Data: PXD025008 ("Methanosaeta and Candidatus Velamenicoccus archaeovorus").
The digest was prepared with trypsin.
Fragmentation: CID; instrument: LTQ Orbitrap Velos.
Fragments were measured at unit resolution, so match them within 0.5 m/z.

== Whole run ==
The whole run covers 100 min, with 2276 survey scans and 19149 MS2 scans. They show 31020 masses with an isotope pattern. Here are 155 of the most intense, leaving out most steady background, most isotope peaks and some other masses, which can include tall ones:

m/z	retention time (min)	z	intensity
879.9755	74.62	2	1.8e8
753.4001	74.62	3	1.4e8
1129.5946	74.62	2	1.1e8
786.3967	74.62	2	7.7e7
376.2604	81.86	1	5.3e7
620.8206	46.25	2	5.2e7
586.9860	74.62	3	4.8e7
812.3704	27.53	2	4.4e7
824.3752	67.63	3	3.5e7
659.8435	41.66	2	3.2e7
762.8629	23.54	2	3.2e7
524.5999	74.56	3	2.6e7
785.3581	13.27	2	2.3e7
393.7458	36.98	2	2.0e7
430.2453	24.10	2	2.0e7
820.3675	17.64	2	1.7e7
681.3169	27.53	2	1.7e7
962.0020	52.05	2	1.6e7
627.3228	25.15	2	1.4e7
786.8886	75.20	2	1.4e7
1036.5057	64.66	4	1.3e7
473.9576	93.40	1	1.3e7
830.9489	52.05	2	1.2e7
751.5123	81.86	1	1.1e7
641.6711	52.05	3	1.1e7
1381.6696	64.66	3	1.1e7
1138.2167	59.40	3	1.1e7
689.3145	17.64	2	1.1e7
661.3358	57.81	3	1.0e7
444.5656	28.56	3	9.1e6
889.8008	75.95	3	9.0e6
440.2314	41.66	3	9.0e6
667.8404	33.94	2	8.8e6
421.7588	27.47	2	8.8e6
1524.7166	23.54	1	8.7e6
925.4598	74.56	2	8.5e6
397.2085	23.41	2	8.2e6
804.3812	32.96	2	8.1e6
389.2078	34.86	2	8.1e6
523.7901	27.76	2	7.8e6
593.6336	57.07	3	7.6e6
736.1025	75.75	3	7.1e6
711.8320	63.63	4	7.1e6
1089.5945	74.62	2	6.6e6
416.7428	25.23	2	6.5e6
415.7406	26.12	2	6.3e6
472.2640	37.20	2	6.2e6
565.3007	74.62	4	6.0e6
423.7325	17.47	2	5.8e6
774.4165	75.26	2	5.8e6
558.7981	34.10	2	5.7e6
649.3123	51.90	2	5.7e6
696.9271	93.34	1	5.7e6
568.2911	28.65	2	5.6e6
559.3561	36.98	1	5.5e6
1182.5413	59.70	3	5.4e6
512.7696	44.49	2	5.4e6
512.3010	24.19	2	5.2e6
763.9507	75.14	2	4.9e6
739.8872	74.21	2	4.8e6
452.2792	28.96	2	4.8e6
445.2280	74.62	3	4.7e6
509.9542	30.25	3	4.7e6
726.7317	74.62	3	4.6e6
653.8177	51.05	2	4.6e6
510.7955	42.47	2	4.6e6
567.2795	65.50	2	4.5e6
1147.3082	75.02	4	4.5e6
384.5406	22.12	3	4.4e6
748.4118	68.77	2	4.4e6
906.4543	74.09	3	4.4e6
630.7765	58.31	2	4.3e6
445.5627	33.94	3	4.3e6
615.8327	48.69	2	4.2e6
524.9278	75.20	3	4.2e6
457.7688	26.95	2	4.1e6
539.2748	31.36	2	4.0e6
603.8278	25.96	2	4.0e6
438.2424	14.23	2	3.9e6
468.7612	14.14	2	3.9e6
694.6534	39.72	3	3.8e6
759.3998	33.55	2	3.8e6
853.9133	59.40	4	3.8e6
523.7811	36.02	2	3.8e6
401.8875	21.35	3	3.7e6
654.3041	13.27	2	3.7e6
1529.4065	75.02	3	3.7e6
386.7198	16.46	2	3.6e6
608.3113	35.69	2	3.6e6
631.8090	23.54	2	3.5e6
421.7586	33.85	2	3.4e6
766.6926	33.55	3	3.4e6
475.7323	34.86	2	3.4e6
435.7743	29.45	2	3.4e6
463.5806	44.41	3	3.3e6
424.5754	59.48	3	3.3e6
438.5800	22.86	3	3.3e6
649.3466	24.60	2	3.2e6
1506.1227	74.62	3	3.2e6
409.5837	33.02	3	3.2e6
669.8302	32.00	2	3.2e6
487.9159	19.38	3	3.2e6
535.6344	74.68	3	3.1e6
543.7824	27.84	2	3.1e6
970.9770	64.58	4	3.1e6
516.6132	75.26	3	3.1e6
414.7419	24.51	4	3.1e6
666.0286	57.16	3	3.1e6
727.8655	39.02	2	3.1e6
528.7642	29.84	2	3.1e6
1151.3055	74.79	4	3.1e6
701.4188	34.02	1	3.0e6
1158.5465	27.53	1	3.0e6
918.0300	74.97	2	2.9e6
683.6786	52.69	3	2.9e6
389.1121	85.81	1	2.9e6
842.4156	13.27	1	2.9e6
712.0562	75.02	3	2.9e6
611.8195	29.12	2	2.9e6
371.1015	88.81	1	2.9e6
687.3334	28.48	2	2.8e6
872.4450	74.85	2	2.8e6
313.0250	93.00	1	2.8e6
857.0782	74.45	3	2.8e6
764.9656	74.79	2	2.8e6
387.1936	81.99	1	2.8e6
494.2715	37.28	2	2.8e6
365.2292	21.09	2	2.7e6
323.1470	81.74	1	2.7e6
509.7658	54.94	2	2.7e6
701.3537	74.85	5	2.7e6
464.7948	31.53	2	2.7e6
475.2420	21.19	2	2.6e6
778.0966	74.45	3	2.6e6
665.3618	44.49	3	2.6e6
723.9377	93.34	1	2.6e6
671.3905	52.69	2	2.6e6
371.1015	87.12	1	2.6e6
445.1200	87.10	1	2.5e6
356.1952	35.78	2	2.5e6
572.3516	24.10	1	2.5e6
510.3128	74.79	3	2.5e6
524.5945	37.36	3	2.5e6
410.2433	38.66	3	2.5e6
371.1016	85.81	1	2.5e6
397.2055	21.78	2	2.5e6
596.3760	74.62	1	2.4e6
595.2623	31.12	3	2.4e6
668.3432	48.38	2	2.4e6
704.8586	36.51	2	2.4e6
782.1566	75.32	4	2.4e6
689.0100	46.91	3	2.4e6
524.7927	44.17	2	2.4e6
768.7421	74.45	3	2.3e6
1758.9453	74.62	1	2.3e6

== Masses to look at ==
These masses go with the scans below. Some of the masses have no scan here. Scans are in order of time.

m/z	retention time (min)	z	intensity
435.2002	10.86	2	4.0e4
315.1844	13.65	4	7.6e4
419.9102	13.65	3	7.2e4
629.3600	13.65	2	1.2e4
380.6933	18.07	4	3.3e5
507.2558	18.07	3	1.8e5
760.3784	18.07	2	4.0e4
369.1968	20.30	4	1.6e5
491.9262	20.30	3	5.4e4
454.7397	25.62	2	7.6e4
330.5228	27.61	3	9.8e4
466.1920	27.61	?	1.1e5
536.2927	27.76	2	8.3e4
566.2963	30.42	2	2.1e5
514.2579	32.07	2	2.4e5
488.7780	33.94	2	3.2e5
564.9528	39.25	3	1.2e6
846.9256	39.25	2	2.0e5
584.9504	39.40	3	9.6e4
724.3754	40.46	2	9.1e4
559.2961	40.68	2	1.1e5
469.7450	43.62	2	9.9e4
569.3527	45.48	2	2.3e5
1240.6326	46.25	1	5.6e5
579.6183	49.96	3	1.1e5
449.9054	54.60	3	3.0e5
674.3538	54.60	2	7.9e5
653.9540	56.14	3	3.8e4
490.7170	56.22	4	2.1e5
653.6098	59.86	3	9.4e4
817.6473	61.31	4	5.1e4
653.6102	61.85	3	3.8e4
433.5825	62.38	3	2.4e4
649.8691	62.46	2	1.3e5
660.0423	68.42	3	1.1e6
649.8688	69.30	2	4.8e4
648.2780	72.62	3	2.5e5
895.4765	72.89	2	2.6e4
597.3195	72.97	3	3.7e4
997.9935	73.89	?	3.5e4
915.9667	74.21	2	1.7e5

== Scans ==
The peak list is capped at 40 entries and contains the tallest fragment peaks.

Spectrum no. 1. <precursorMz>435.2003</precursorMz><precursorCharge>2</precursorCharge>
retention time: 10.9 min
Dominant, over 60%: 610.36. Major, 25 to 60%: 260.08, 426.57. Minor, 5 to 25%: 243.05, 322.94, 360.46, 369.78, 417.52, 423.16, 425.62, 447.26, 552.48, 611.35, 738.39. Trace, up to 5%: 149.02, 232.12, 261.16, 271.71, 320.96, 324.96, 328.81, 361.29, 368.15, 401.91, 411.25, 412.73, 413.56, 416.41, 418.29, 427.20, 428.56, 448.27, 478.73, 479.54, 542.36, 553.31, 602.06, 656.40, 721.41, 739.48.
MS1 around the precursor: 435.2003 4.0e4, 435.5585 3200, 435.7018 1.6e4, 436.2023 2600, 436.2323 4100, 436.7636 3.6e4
Call: MQYSQGR
Assignment confidence: 99%
Other candidates: none
Ions assigned:
243.05	b2-NH3
260.08	b2
369.78	y6 2+
423.16	b3
447.26	y4
448.27	y4 isotope
610.36	y5
611.35	y5 isotope
738.39	y6
739.48	y6 isotope

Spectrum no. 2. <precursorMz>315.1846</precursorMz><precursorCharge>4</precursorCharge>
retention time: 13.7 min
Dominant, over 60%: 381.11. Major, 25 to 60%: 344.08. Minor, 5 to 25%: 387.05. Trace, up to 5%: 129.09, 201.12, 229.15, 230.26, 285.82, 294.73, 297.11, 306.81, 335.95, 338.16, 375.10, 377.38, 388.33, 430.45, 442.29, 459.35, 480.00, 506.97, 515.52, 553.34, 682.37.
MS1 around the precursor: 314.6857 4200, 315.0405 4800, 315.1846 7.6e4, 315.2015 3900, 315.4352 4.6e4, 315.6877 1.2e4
Call: VEAVRDEALKK
Assignment confidence: 99%
Other candidates: none
Ions assigned:
201.12	a2
229.15	b2
285.82	y5-H2O 2+
344.08	y9 3+
381.11	b4-H2O or y10-H2O 3+
387.05	y10 3+
430.45	y7 2+
480.00	y8 2+

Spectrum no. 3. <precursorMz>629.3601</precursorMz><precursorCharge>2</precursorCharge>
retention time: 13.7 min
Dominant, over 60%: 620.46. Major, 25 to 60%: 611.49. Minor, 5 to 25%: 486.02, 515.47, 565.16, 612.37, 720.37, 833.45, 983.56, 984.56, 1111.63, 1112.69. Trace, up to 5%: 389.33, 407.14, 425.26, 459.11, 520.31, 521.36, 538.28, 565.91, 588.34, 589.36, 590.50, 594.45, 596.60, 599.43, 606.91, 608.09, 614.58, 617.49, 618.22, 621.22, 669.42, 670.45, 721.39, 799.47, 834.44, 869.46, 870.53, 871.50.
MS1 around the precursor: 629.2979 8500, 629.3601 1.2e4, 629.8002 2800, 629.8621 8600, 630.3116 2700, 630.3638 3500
Call: VEAVRDEALKK
Assignment confidence: 98%
Other candidates: none
Ions assigned:
515.47	y9 2+
538.28	b5-NH3
588.34	y5
620.46	precursor-H2O 2+
670.45	b6
799.47	b7
870.53	b8
871.50	b8 isotope
983.56	b9
984.56	b9 isotope
1111.63	b10
1112.69	b10 isotope

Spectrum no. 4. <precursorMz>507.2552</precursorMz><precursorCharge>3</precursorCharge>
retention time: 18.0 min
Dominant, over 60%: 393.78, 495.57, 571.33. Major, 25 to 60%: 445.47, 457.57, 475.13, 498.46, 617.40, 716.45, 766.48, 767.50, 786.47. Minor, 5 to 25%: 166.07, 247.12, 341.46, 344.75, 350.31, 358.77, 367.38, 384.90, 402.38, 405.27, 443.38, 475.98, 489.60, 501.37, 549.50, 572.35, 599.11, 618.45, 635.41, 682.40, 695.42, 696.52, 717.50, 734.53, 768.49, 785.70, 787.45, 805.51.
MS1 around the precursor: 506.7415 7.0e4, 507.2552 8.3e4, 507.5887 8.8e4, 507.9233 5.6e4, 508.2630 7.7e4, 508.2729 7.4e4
Call: EGHVVLVSQN[+0.9840]GDHK
Assignment confidence: 30%
Other candidates: none
Ions assigned:
350.31	y6 2+
358.77	b7-H2O 2+
393.78	y7 2+
402.38	b8-H2O 2+
405.27	b4-H2O
443.38	y8 2+
445.47	y12 3+
475.13	b9 2+
501.37	precursor-H2O 3+
549.50	y10 2+
571.33	y5
572.35	y5 isotope
599.11	y11 2+
617.40	b6-H2O
618.45	b6-H2O isotope
635.41	b6
682.40	y6-NH3
734.53	b7
786.47	y7
787.45	y7 isotope

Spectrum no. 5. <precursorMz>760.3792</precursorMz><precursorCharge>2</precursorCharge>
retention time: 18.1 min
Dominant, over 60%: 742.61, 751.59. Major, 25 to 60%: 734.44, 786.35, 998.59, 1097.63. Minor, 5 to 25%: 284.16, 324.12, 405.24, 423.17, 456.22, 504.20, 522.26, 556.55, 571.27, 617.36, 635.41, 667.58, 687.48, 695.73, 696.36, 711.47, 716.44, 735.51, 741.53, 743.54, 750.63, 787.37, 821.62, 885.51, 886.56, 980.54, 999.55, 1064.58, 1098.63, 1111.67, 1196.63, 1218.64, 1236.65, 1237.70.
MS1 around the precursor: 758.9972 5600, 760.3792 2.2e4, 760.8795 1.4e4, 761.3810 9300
Call: EGHVVLVSQN[+0.9840]GDHK
Assignment confidence: 98%
Other candidates: none
Ions assigned:
284.16	y2
324.12	b3
405.24	b4-H2O
423.17	b4
456.22	y4
504.20	b5-H2O
522.26	b5
571.27	y5
617.36	b6-H2O
635.41	b6
667.58	y12 2+
716.44	b7-H2O
734.44	b7
735.51	b7 isotope
751.59	precursor-H2O 2+
786.35	y7
787.37	y7 isotope
821.62	b8
885.51	y8
886.56	y8 isotope
980.54	y9-H2O
998.59	y9
999.55	y9 isotope
1064.58	b10
1097.63	y10
1098.63	y10 isotope
1196.63	y11
1218.64	b12-H2O
1236.65	b12
1237.70	b12 isotope

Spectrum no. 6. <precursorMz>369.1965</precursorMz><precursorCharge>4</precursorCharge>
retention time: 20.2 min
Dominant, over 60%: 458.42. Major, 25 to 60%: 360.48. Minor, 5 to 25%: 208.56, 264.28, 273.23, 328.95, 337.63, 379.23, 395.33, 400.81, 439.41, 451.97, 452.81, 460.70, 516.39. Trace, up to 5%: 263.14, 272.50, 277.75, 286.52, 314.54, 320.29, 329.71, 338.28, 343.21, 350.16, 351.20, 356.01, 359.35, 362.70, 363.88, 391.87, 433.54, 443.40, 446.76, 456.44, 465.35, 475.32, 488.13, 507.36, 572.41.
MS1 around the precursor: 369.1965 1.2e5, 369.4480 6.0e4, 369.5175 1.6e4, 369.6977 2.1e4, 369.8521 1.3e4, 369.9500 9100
Call: TGRQEIDEELRK
Assignment confidence: 99%
Other candidates: none
Ions assigned:
337.63	y5 2+
395.33	y6 2+
439.41	y10 3+
451.97	y7 2+
458.42	y11 3+
572.41	b5

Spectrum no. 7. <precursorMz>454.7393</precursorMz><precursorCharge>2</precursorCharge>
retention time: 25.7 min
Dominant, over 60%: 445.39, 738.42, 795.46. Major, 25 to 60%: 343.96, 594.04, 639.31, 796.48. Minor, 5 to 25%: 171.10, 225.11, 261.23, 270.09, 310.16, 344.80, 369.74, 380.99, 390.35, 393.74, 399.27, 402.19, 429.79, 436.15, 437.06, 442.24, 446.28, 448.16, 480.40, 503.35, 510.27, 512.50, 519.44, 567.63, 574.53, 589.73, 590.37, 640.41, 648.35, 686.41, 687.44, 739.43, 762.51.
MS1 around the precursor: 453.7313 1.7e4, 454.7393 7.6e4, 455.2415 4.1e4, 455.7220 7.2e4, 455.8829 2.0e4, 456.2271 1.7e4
Call: IGVEEAYK
Assignment confidence: 98%
Other candidates: none
Ions assigned:
171.10	b2
270.09	b3
310.16	y2
369.74	y6 2+
399.27	b4
445.39	precursor-H2O 2+
510.27	y4
639.31	y5
640.41	y5 isotope
738.42	y6
739.43	y6 isotope
762.51	b7
795.46	y7
796.48	y7 isotope

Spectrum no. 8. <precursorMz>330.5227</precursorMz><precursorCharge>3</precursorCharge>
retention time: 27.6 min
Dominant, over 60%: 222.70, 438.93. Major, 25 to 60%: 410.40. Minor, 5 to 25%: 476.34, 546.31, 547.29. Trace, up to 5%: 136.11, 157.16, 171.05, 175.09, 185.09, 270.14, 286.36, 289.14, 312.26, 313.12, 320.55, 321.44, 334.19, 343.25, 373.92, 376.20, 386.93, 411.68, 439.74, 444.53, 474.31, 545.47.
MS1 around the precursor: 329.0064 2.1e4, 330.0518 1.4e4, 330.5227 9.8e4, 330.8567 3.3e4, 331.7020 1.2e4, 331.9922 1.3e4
Call: IGYPDIRR
Assignment confidence: 95%
Other candidates: none
Ions assigned:
136.11	imm(Y)
171.05	b2
222.70	y3 2+
313.12	y2-H2O
321.44	b6-H2O 2+
410.40	y6 2+
438.93	y7 2+
546.31	b5
547.29	b5 isotope

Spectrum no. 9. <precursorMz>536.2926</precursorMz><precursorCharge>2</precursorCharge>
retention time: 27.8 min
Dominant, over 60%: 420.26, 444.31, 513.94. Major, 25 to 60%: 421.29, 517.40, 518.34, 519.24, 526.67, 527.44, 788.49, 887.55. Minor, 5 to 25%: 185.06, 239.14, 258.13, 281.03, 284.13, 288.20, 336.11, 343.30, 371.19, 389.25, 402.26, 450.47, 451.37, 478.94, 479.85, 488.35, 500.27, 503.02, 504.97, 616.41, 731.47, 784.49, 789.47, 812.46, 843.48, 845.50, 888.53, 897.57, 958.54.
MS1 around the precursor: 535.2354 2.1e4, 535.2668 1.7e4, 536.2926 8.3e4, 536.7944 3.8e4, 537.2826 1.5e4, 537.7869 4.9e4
Call: IAVGDQAEIR
Assignment confidence: 99%
Other candidates: none
Ions assigned:
185.06	b2
284.13	b3
288.20	y2
444.31	y8 2+
479.85	y9 2+
488.35	y4
527.44	precursor-H2O 2+
616.41	y5
731.47	y6
784.49	b8
788.49	y7
789.47	y7 isotope
887.55	y8
888.53	y8 isotope
897.57	b9
958.54	y9

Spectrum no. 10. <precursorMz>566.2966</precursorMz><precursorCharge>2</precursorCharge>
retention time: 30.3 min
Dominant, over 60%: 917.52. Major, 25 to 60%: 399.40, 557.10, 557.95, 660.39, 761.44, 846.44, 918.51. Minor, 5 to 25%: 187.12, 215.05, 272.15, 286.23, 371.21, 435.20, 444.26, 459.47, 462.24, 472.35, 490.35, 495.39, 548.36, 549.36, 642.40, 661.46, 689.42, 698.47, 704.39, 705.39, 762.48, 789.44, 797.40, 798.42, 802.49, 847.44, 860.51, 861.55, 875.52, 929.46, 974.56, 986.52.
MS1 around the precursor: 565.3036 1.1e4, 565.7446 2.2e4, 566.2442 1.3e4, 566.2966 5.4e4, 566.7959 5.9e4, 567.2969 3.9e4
Call: TLAGEGIDVEK
Assignment confidence: 99%
Other candidates: none
Ions assigned:
187.12	a2
215.05	b2
286.23	b3
444.26	a5
459.47	y9 2+
490.35	y4
557.10	precursor-H2O 2+
642.40	b7
660.39	y6
661.46	y6 isotope
789.44	y7
846.44	y8
847.44	y8 isotope
917.52	y9
918.51	y9 isotope

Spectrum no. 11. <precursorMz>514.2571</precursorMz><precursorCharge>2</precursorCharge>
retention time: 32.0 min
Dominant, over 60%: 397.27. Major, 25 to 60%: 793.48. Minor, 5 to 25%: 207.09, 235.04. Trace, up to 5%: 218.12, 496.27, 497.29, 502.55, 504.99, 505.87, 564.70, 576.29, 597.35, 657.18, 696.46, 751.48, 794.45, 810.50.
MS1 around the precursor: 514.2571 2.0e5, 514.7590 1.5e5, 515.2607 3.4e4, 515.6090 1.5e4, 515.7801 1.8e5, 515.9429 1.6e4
Call: SFPVYTDAK
Assignment confidence: 99%
Other candidates: none
Ions assigned:
207.09	a2
235.04	b2
397.27	y7 2+
576.29	b5-H2O
793.48	y7
794.45	y7 isotope
810.50	b7

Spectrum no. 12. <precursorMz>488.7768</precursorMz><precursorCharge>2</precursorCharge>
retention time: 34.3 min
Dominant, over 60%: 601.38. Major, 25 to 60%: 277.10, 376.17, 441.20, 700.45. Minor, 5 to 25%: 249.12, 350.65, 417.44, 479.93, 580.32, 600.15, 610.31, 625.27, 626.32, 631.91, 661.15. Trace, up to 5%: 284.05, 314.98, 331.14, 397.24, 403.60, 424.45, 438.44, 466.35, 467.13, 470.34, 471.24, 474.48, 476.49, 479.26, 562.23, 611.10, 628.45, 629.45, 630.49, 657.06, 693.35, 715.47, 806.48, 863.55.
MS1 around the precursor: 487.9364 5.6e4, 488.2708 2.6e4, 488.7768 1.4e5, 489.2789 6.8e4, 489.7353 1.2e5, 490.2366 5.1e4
Call: IYVPTVER
Assignment confidence: 65%
Other candidates: none
Ions assigned:
249.12	a2
277.10	b2
350.65	y6 2+
376.17	b3
479.93	precursor-H2O 2+
601.38	y5
700.45	y6
863.55	y7

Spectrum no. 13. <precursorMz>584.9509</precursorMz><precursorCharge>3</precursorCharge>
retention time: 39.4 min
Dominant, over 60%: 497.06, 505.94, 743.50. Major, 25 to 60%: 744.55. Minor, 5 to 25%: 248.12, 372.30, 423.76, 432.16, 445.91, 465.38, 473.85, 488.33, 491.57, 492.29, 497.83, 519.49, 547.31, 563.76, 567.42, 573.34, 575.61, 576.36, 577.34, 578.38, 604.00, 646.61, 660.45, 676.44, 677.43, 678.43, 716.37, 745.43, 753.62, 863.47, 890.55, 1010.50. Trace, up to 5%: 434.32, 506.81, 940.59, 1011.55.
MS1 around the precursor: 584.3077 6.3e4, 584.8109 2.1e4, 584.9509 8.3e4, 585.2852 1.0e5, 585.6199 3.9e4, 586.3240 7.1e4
Call: WRGDSNFM[+15.9949]PVIADTK
Assignment confidence: 99%
Other candidates: none
Ions assigned:
248.12	y2
372.30	a3 or y7 2+
432.16	b7 2+
434.32	y4
445.91	y8 2+
497.06	b8-H2O 2+
505.94	b8 2+
519.49	y9 2+
547.31	y5
567.42	y10-H2O 2+
576.36	y10 2+
604.00	b10 2+
660.45	b11 2+
677.43	y12 2+
716.37	b6
743.50	y7
744.55	y7 isotope
753.62	b13 2+
863.47	b7
890.55	y8
1010.50	b8
1011.55	b8 isotope

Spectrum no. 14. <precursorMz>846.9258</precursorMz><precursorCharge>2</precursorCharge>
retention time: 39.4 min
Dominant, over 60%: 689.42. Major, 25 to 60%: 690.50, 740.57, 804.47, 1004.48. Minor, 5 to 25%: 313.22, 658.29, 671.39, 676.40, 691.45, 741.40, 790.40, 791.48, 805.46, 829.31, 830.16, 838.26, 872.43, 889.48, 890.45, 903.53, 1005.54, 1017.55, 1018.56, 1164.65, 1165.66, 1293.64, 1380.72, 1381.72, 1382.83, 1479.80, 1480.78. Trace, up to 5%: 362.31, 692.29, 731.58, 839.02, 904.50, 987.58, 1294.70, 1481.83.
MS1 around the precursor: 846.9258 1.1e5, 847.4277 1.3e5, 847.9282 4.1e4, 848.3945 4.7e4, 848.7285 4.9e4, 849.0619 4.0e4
Call: NVVSEFNVDPTESKK
Assignment confidence: 99%
Other candidates: none
Ions assigned:
313.22	b3
362.31	y3
658.29	b6-H2O
671.39	y6-H2O
676.40	b6
689.42	y6
690.50	y6 isotope
731.58	y13-H2O 2+
740.57	y13 2+
790.40	b7
791.48	b7 isotope
804.47	y7
805.46	y7 isotope
838.26	precursor-H2O 2+
872.43	b8-NH3
889.48	b8
890.45	b8 isotope
903.53	y8
904.50	y8 isotope
987.58	b9-NH3
1004.48	b9
1005.54	b9 isotope
1017.55	y9
1018.56	y9 isotope
1164.65	y10
1165.66	y10 isotope
1293.64	y11
1294.70	y11 isotope
1380.72	y12
1381.72	y12 isotope
1479.80	y13
1480.78	y13 isotope

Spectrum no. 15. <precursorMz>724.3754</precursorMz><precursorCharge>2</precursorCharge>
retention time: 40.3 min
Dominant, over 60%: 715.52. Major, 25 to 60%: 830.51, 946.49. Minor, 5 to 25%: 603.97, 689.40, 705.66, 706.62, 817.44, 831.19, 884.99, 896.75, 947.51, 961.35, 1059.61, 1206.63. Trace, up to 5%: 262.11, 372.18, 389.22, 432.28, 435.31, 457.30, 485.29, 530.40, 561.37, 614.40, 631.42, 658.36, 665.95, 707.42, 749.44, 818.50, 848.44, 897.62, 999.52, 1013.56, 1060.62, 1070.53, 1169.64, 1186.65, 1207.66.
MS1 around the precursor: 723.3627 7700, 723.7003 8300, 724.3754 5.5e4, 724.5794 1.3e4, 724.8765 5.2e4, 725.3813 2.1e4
Call: unassigned

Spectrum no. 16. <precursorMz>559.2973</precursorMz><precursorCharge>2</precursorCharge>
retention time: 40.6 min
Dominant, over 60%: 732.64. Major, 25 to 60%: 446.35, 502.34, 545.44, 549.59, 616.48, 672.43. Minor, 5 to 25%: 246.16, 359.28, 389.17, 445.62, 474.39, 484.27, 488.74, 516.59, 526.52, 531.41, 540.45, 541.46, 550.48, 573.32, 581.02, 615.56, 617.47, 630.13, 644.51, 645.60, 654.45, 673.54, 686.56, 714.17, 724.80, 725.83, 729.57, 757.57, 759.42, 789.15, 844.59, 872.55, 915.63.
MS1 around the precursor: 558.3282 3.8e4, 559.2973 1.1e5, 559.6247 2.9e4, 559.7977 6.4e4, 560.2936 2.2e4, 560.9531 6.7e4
Call: SDADLAVSLAR
Assignment confidence: 99%
Other candidates: none
Ions assigned:
359.28	y3
389.17	b4
446.35	y4
474.39	a5
484.27	b5-H2O
502.34	b5
545.44	y5
573.32	b6
616.48	y6
617.47	y6 isotope
644.51	a7
654.45	b7-H2O
672.43	b7
673.54	b7 isotope
729.57	y7
759.42	b8
844.59	y8
872.55	b9
915.63	y9

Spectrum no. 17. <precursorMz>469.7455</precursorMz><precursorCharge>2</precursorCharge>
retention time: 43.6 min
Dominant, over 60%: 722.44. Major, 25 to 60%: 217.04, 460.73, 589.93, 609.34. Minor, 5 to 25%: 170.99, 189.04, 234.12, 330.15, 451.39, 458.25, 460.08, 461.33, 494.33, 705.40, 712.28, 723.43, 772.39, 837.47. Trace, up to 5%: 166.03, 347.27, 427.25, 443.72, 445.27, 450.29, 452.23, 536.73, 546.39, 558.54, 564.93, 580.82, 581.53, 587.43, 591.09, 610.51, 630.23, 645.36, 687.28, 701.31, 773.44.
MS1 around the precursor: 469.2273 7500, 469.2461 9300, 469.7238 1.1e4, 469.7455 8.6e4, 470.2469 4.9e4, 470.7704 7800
Call: TDLDFISK
Assignment confidence: 99%
Other candidates: none
Ions assigned:
189.04	a2
217.04	b2
234.12	y2
330.15	b3
347.27	y3
427.25	b4-H2O
445.27	b4
460.73	precursor-H2O 2+
494.33	y4
609.34	y5
610.51	y5 isotope
687.28	b6-H2O
722.44	y6
723.43	y6 isotope
837.47	y7

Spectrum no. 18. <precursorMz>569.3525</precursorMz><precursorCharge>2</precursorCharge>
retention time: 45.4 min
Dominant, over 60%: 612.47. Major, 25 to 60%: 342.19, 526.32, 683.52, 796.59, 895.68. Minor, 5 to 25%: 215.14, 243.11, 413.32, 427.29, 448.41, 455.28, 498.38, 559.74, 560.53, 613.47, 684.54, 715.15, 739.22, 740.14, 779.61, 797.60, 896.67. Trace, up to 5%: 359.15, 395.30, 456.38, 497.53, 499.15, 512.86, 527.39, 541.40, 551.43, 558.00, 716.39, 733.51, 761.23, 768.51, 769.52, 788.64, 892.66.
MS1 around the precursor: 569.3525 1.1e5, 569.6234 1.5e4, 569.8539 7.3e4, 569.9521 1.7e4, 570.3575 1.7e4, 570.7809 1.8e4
Call: IEVIAPGVIAR
Assignment confidence: 99%
Other candidates: none
Ions assigned:
215.14	a2
243.11	b2
342.19	b3
359.15	y3
427.29	a4
448.41	y9 2+
455.28	b4
456.38	b4 isotope
512.86	y10 2+
526.32	b5
527.39	b5 isotope
560.53	precursor-H2O 2+
612.47	y6
613.47	y6 isotope
683.52	y7
684.54	y7 isotope
796.59	y8
797.60	y8 isotope
892.66	b9
895.68	y9
896.67	y9 isotope

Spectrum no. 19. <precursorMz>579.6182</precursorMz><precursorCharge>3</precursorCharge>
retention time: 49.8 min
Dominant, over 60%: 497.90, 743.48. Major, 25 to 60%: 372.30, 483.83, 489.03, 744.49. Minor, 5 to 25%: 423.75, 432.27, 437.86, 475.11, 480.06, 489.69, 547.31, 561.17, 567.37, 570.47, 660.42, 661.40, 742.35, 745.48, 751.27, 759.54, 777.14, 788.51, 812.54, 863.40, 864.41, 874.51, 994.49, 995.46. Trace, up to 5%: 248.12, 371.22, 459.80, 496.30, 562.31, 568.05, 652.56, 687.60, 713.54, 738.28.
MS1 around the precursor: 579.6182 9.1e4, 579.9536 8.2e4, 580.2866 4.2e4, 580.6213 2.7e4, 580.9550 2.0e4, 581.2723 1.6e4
Compared with scan 13, the neutral mass is about 16.00 Da lighter. Recurring here: scan 13's b7, b7 2+, y2, y5 and y7. Shifted by that mass, divided by the ion's charge: that scan's b8 to 994.49, b8 2+ to 497.90, b11 2+ to 652.56, y8 to 874.51, y8 2+ to 437.86.
Call: WRGDSNFMPVIADTK
Assignment confidence: 99%
Other candidates: none
Ions assigned:
248.12	y2
372.30	y7 2+ or a3
432.27	b7 2+
437.86	y8 2+
489.03	b8-H2O 2+
497.90	b8 2+
547.31	y5
652.56	b11 2+
660.42	y12-H2O 2+
743.48	y7
744.49	y7 isotope
863.40	b7
864.41	b7 isotope
874.51	y8
994.49	b8
995.46	b8 isotope

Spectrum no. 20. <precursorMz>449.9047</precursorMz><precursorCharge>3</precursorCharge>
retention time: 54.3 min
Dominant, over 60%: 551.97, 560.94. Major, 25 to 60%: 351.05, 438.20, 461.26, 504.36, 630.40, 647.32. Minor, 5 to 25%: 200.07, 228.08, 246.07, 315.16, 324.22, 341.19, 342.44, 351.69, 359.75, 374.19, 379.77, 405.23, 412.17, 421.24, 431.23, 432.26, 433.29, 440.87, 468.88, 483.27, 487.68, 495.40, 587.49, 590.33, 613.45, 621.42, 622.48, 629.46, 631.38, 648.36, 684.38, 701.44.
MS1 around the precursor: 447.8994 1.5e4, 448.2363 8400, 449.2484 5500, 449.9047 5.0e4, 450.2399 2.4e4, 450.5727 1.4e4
Call: NLLAAFAGESQAR
Assignment confidence: 99%
Other candidates: none
Ions assigned:
200.07	a2
228.08	b2 or y2-H2O
246.07	y2
324.22	y6 2+ or b3-NH3
341.19	b3
351.05	b7 2+
359.75	y7 2+
374.19	y3
379.77	b8 2+
412.17	b4
433.29	y8 2+
461.26	y4
468.88	y9 2+
483.27	b5
487.68	b10 2+
495.40	y10-H2O 2+
504.36	y10 2+
551.97	b11 2+
560.94	y11 2+
587.49	b12 2+
590.33	y5
630.40	b6
631.38	b6 isotope
647.32	y6
648.36	y6 isotope
684.38	b7-NH3
701.44	b7

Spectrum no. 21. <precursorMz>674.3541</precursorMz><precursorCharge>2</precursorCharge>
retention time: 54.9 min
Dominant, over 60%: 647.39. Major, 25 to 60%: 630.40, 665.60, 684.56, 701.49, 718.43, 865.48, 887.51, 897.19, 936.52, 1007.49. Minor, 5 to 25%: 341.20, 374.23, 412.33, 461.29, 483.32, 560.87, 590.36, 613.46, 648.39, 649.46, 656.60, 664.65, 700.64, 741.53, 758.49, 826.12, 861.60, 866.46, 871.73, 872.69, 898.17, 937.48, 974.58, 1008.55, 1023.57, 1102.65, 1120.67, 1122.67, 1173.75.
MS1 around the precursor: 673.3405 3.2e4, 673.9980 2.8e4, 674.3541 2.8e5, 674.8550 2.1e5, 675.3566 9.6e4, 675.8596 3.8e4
Same neutral mass as scan 20, at another charge. Shared peaks include that scan's b5, b6, b7, y3, y4, y5, y6 and y11 2+.
Call: NLLAAFAGESQAR
Assignment confidence: 99%
Other candidates: none
Ions assigned:
341.20	b3
374.23	y3
412.33	b4
461.29	y4
483.32	b5
560.87	y11 2+
590.36	y5
613.46	b6-NH3
630.40	b6
647.39	y6
648.39	y6 isotope
665.60	precursor-H2O 2+
701.49	b7
718.43	y7
741.53	b8-NH3
758.49	b8
865.48	y8
866.46	y8 isotope
887.51	b9
936.52	y9
937.48	y9 isotope
974.58	b10
1007.49	y10
1008.55	y10 isotope
1102.65	b11
1120.67	y11
1173.75	b12

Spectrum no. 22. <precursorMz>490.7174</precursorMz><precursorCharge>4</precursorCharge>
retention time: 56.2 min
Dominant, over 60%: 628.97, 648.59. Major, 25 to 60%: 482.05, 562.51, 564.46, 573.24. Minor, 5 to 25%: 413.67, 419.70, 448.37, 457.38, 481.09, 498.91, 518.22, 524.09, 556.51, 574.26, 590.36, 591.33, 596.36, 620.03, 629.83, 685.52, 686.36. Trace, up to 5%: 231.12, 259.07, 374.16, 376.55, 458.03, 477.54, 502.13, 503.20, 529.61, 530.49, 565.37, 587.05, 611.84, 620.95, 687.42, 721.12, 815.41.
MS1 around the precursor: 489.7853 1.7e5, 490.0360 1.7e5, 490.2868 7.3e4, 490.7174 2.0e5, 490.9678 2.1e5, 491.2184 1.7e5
Call: QFDEAIEMTHHMWER
Assignment confidence: 99%
Other candidates: none
Ions assigned:
259.07	b2-NH3
374.16	b3-NH3
419.70	y9 3+
448.37	y6 2+
457.38	y10 3+
481.09	y11 3+
498.91	y7 2+
502.13	b4-H2O
562.51	y13 3+
564.46	y8 2+
573.24	b5-H2O
574.26	b5-H2O isotope
591.33	b5
596.36	b14 3+
620.03	y9-H2O 2+
628.97	y9 2+
685.52	y10 2+
721.12	y11 2+
815.41	b7-H2O

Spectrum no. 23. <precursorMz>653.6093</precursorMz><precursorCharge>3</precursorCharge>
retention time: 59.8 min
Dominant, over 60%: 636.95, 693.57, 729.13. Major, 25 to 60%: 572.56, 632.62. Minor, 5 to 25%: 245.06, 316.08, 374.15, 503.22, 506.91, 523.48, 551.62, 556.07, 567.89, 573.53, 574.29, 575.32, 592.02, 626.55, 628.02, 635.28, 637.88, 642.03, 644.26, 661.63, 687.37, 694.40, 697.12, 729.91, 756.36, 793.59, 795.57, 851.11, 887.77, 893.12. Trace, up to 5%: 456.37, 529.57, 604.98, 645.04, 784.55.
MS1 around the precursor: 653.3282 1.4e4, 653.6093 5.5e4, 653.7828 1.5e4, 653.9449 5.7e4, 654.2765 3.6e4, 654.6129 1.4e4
Call: [-17.0265]-QFDEAIEMTHHM[+15.9949]WER
Assignment confidence: 90%
Other candidates: [-17.0265]-QFDEAIEM[+15.9949]THHMWER (10%)
Localization is not certain.
Ions assigned (top candidate):
374.15	b3
456.37	y6 2+
503.22	b4
506.91	y7 2+
567.89	y13 3+
572.56	y8 2+
574.29	b5
575.32	b5 isotope
628.02	y9-H2O 2+
636.95	y9 2+
687.37	b6
693.57	y10 2+
729.13	y11 2+
756.36	y5-H2O
784.55	y12-H2O 2+
793.59	y12 2+
851.11	y13 2+
893.12	b14 2+

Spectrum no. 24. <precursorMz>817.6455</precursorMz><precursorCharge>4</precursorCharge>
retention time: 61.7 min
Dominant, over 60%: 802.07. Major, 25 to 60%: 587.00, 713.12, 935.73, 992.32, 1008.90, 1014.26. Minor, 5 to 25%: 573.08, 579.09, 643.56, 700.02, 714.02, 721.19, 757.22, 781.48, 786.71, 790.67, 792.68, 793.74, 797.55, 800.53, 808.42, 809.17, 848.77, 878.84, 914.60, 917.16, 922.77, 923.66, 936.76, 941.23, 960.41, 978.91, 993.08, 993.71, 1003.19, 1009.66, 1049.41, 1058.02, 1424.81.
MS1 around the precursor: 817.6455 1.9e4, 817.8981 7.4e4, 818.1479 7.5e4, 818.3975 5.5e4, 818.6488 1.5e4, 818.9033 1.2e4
Call: PM[+15.9949]FENQTNGHIINALFPQSNAHNIDLMGK
Assignment confidence: 90%
Other candidates: none
Ions assigned:
587.00	b10 2+
643.56	b11 2+
700.02	b12 2+
713.12	y13 2+
786.71	y14 2+
792.68	b14 2+
802.07	y22 3+
848.77	b15 2+
878.84	y16 2+ or y24 3+
922.77	b16 2+
935.73	y17 2+
960.41	b8-H2O
992.32	y18 2+
1008.90	y27 3+
1424.81	y13

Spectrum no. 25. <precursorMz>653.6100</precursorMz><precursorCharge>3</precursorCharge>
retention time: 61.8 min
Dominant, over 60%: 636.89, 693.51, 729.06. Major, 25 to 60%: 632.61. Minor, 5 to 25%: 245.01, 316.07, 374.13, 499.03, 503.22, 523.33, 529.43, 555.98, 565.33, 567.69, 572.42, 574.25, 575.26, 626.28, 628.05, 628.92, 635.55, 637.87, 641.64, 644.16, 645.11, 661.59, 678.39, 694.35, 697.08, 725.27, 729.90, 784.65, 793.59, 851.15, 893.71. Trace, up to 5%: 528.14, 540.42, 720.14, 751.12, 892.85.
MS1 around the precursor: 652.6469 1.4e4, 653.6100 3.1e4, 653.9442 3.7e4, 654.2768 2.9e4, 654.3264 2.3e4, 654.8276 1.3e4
The same precursor as scan 23, but 2 min later. A modification may sit on another residue here, which would move the fragments between the two sites. Shared peaks include scan 23's b14 2+, y8 2+, y9 2+, y10 2+, y11 2+, y12 2+, y13 2+ and y13 3+.
Call: [-17.0265]-QFDEAIEM[+15.9949]THHMWER
Assignment confidence: 85%
Other candidates: [-17.0265]-QFDEAIEMTHHM[+15.9949]WER (15%)
Localization is not certain.
Ions assigned (top candidate):
374.13	b3
499.03	y7 2+
503.22	b4
529.43	y12 3+
567.69	y13 3+
572.42	y8 2+
574.25	b5
575.26	b5 isotope
636.89	y9 2+
693.51	y10 2+
729.06	y11 2+
793.59	y12 2+
851.15	y13 2+
892.85	b14 2+

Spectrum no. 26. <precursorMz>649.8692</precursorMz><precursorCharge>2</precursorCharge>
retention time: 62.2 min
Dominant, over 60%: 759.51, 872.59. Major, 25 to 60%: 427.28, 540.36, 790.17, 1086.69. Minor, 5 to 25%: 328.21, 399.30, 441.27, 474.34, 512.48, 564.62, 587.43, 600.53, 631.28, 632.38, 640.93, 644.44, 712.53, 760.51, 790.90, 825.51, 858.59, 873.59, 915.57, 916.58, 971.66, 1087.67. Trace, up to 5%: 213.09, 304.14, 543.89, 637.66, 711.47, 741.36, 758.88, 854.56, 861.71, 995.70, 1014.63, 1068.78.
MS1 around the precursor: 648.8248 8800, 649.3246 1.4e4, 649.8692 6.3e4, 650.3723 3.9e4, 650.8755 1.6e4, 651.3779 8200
Call: VLDVLN[+0.9840]GLGIER
Assignment confidence: 99%
Other candidates: none
Ions assigned:
213.09	b2
304.14	y2
328.21	b3
399.30	a4 or y3-H2O
427.28	b4
474.34	y4
512.48	a5
540.36	b5
543.89	y10 2+
587.43	y5
600.53	y11 2+
640.93	precursor-H2O 2+
644.44	y6
712.53	b7
759.51	y7
760.51	y7 isotope
825.51	b8
872.59	y8
873.59	y8 isotope
971.66	y9
995.70	b10
1068.78	y10-H2O
1086.69	y10
1087.67	y10 isotope

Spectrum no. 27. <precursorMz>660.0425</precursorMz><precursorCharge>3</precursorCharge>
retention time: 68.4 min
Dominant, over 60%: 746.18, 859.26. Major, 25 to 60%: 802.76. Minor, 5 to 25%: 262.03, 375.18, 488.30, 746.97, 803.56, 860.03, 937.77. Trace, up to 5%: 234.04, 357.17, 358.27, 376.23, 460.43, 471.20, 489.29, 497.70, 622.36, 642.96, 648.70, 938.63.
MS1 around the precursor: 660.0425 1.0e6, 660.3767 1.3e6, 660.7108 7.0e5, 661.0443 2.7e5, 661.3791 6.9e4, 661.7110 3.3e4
Call: NFLLPQNLAVIATDHALK
Assignment confidence: 60%
Other candidates: none
Ions assigned:
234.04	a2
262.03	b2
375.18	b3
376.23	b3 isotope
471.20	b4-NH3
488.30	b4
489.29	b4 isotope
746.18	y14 2+
802.76	y15 2+
859.26	y16 2+

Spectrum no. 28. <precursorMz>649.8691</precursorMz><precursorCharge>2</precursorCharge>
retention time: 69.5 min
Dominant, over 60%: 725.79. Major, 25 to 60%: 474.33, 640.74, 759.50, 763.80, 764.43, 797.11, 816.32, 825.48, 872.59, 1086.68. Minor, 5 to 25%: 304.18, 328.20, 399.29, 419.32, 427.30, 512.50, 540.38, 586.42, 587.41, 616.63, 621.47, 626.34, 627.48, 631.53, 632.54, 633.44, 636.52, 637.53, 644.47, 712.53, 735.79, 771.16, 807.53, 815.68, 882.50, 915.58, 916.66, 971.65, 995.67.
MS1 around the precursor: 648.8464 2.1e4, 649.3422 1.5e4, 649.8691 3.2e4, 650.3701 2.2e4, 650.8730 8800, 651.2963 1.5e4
Same precursor as scan 26, but 7 min later. The peaks in common include scan 26's y2, y4, y5, y6, y7, y8, y9 and y10.
Call: VLDVLN[+0.9840]GLGIER
Assignment confidence: 99%
Other candidates: none
Ions assigned:
304.18	y2
328.20	b3
399.29	a4 or y3-H2O
427.30	b4
474.33	y4
512.50	a5
540.38	b5
587.41	y5
626.34	y6-H2O
640.74	precursor-H2O 2+
644.47	y6
712.53	b7
759.50	y7
807.53	b8-H2O
825.48	b8
872.59	y8
882.50	b9
971.65	y9
995.67	b10
1086.68	y10

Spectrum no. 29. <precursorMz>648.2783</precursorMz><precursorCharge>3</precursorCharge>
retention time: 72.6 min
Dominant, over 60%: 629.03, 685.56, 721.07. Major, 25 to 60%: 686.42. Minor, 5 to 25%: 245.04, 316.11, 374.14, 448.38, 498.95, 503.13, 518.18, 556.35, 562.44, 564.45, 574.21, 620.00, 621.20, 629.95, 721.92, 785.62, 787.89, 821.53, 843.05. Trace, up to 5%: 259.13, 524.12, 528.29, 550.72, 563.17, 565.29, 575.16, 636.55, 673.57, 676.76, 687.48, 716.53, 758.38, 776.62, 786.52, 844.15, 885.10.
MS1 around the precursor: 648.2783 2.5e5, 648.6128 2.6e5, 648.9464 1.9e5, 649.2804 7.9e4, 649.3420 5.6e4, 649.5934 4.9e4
Compared with scan 23, this peptide measures about 15.99 Da lighter. Shared peaks include scan 23's b3, b4 and b5. Shifted by that mass, divided by the ion's charge: scan 23's b14 2+ to 885.10, y6 2+ to 448.38, y7 2+ to 498.95, y8 2+ to 564.45, y9 2+ to 629.03.
Call: [-17.0265]-QFDEAIEMTHHMWER
Assignment confidence: 99%
Other candidates: none
Ions assigned:
259.13	b2
374.14	b3
448.38	y6 2+
498.95	y7 2+
503.13	b4
562.44	y13 3+
564.45	y8 2+
574.21	b5
575.16	b5 isotope
620.00	y9-H2O 2+
629.03	y9 2+
685.56	y10 2+
721.07	y11 2+
758.38	y5
785.62	y12 2+
843.05	y13 2+
885.10	b14 2+

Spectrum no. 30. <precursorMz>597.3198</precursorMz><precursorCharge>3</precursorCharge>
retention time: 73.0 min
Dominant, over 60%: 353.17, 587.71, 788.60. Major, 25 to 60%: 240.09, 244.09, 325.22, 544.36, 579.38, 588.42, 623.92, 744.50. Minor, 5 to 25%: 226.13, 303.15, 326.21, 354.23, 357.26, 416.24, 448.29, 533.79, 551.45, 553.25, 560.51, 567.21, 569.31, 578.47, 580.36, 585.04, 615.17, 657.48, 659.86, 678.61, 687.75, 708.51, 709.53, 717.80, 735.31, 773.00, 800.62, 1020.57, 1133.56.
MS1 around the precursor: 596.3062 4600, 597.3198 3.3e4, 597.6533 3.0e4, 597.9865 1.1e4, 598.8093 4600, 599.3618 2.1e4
Call: DVGTVAQYADILQIGAR
Assignment confidence: 99%
Other candidates: none
Ions assigned:
244.09	a3
303.15	y3
416.24	y4
544.36	y5
551.45	y10-H2O 2+
560.51	y10 2+
567.21	b11 2+
623.92	b12 2+
657.48	y6
659.86	y12 2+
687.75	b13 2+
709.53	y13 2+
735.31	b14-H2O 2+
744.50	b14 2+
773.00	b15 2+
788.60	y15 2+
1020.57	b10
1133.56	b11

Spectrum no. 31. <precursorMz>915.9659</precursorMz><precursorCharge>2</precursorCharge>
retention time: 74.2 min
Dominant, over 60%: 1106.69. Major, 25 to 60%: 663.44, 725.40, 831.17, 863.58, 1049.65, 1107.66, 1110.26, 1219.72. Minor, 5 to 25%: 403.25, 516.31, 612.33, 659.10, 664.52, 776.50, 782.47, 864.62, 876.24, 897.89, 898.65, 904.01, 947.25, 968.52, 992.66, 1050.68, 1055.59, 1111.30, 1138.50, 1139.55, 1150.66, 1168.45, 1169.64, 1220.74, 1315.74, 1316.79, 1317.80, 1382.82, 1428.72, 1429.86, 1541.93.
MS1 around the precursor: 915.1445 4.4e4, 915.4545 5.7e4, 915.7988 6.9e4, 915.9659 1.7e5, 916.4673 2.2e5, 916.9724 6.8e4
Call: VAYDYLGGESLFLIDR
Assignment confidence: 99%
Other candidates: none
Ions assigned:
403.25	y3
516.31	y4
612.33	b5
663.44	y5
664.52	y5 isotope
725.40	b6
776.50	y6
782.47	b7
831.17	y14 2+
863.58	y7
864.62	y7 isotope
968.52	b9
992.66	y8
1049.65	y9
1050.68	y9 isotope
1055.59	b10
1106.69	y10
1107.66	y10 isotope
1150.66	b11-H2O
1219.72	y11
1220.74	y11 isotope
1315.74	b12
1316.79	b12 isotope
1382.82	y12
1428.72	b13
1429.86	b13 isotope
1541.93	b14

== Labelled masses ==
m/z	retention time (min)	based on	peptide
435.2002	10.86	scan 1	MQYSQGR
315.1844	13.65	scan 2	VEAVRDEALKK
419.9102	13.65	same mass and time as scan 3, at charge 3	VEAVRDEALKK
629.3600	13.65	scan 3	VEAVRDEALKK
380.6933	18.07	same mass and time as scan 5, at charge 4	EGHVVLVSQN[+0.9840]GDHK
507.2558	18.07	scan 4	EGHVVLVSQN[+0.9840]GDHK (only a guess)
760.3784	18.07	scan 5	EGHVVLVSQN[+0.9840]GDHK
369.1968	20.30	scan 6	TGRQEIDEELRK
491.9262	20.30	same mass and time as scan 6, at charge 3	TGRQEIDEELRK
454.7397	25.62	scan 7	IGVEEAYK
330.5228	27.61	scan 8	IGYPDIRR
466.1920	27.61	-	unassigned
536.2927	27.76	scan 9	IAVGDQAEIR
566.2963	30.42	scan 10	TLAGEGIDVEK
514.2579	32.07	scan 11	SFPVYTDAK
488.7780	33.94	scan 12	IYVPTVER (uncertain)
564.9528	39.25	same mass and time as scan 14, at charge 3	NVVSEFNVDPTESKK
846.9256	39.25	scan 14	NVVSEFNVDPTESKK
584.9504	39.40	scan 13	WRGDSNFM[+15.9949]PVIADTK
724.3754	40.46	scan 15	unassigned
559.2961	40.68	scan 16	SDADLAVSLAR
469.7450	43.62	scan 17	TDLDFISK
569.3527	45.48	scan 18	IEVIAPGVIAR
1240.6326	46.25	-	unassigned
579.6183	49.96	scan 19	WRGDSNFMPVIADTK
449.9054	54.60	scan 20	NLLAAFAGESQAR
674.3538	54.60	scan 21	NLLAAFAGESQAR
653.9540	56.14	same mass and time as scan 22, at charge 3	QFDEAIEMTHHMWER
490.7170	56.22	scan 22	QFDEAIEMTHHMWER
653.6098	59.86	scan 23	[-17.0265]-QFDEAIEMTHHM[+15.9949]WER (site uncertain)
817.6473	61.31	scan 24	PM[+15.9949]FENQTNGHIINALFPQSNAHNIDLMGK
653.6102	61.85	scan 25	[-17.0265]-QFDEAIEM[+15.9949]THHMWER (site uncertain)
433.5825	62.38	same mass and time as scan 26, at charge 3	VLDVLN[+0.9840]GLGIER
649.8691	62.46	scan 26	VLDVLN[+0.9840]GLGIER
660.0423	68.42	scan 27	NFLLPQNLAVIATDHALK (uncertain)
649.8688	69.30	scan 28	VLDVLN[+0.9840]GLGIER
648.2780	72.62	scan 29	[-17.0265]-QFDEAIEMTHHMWER
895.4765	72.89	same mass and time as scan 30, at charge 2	DVGTVAQYADILQIGAR
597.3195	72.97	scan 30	DVGTVAQYADILQIGAR
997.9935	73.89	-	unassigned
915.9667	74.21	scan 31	VAYDYLGGESLFLIDR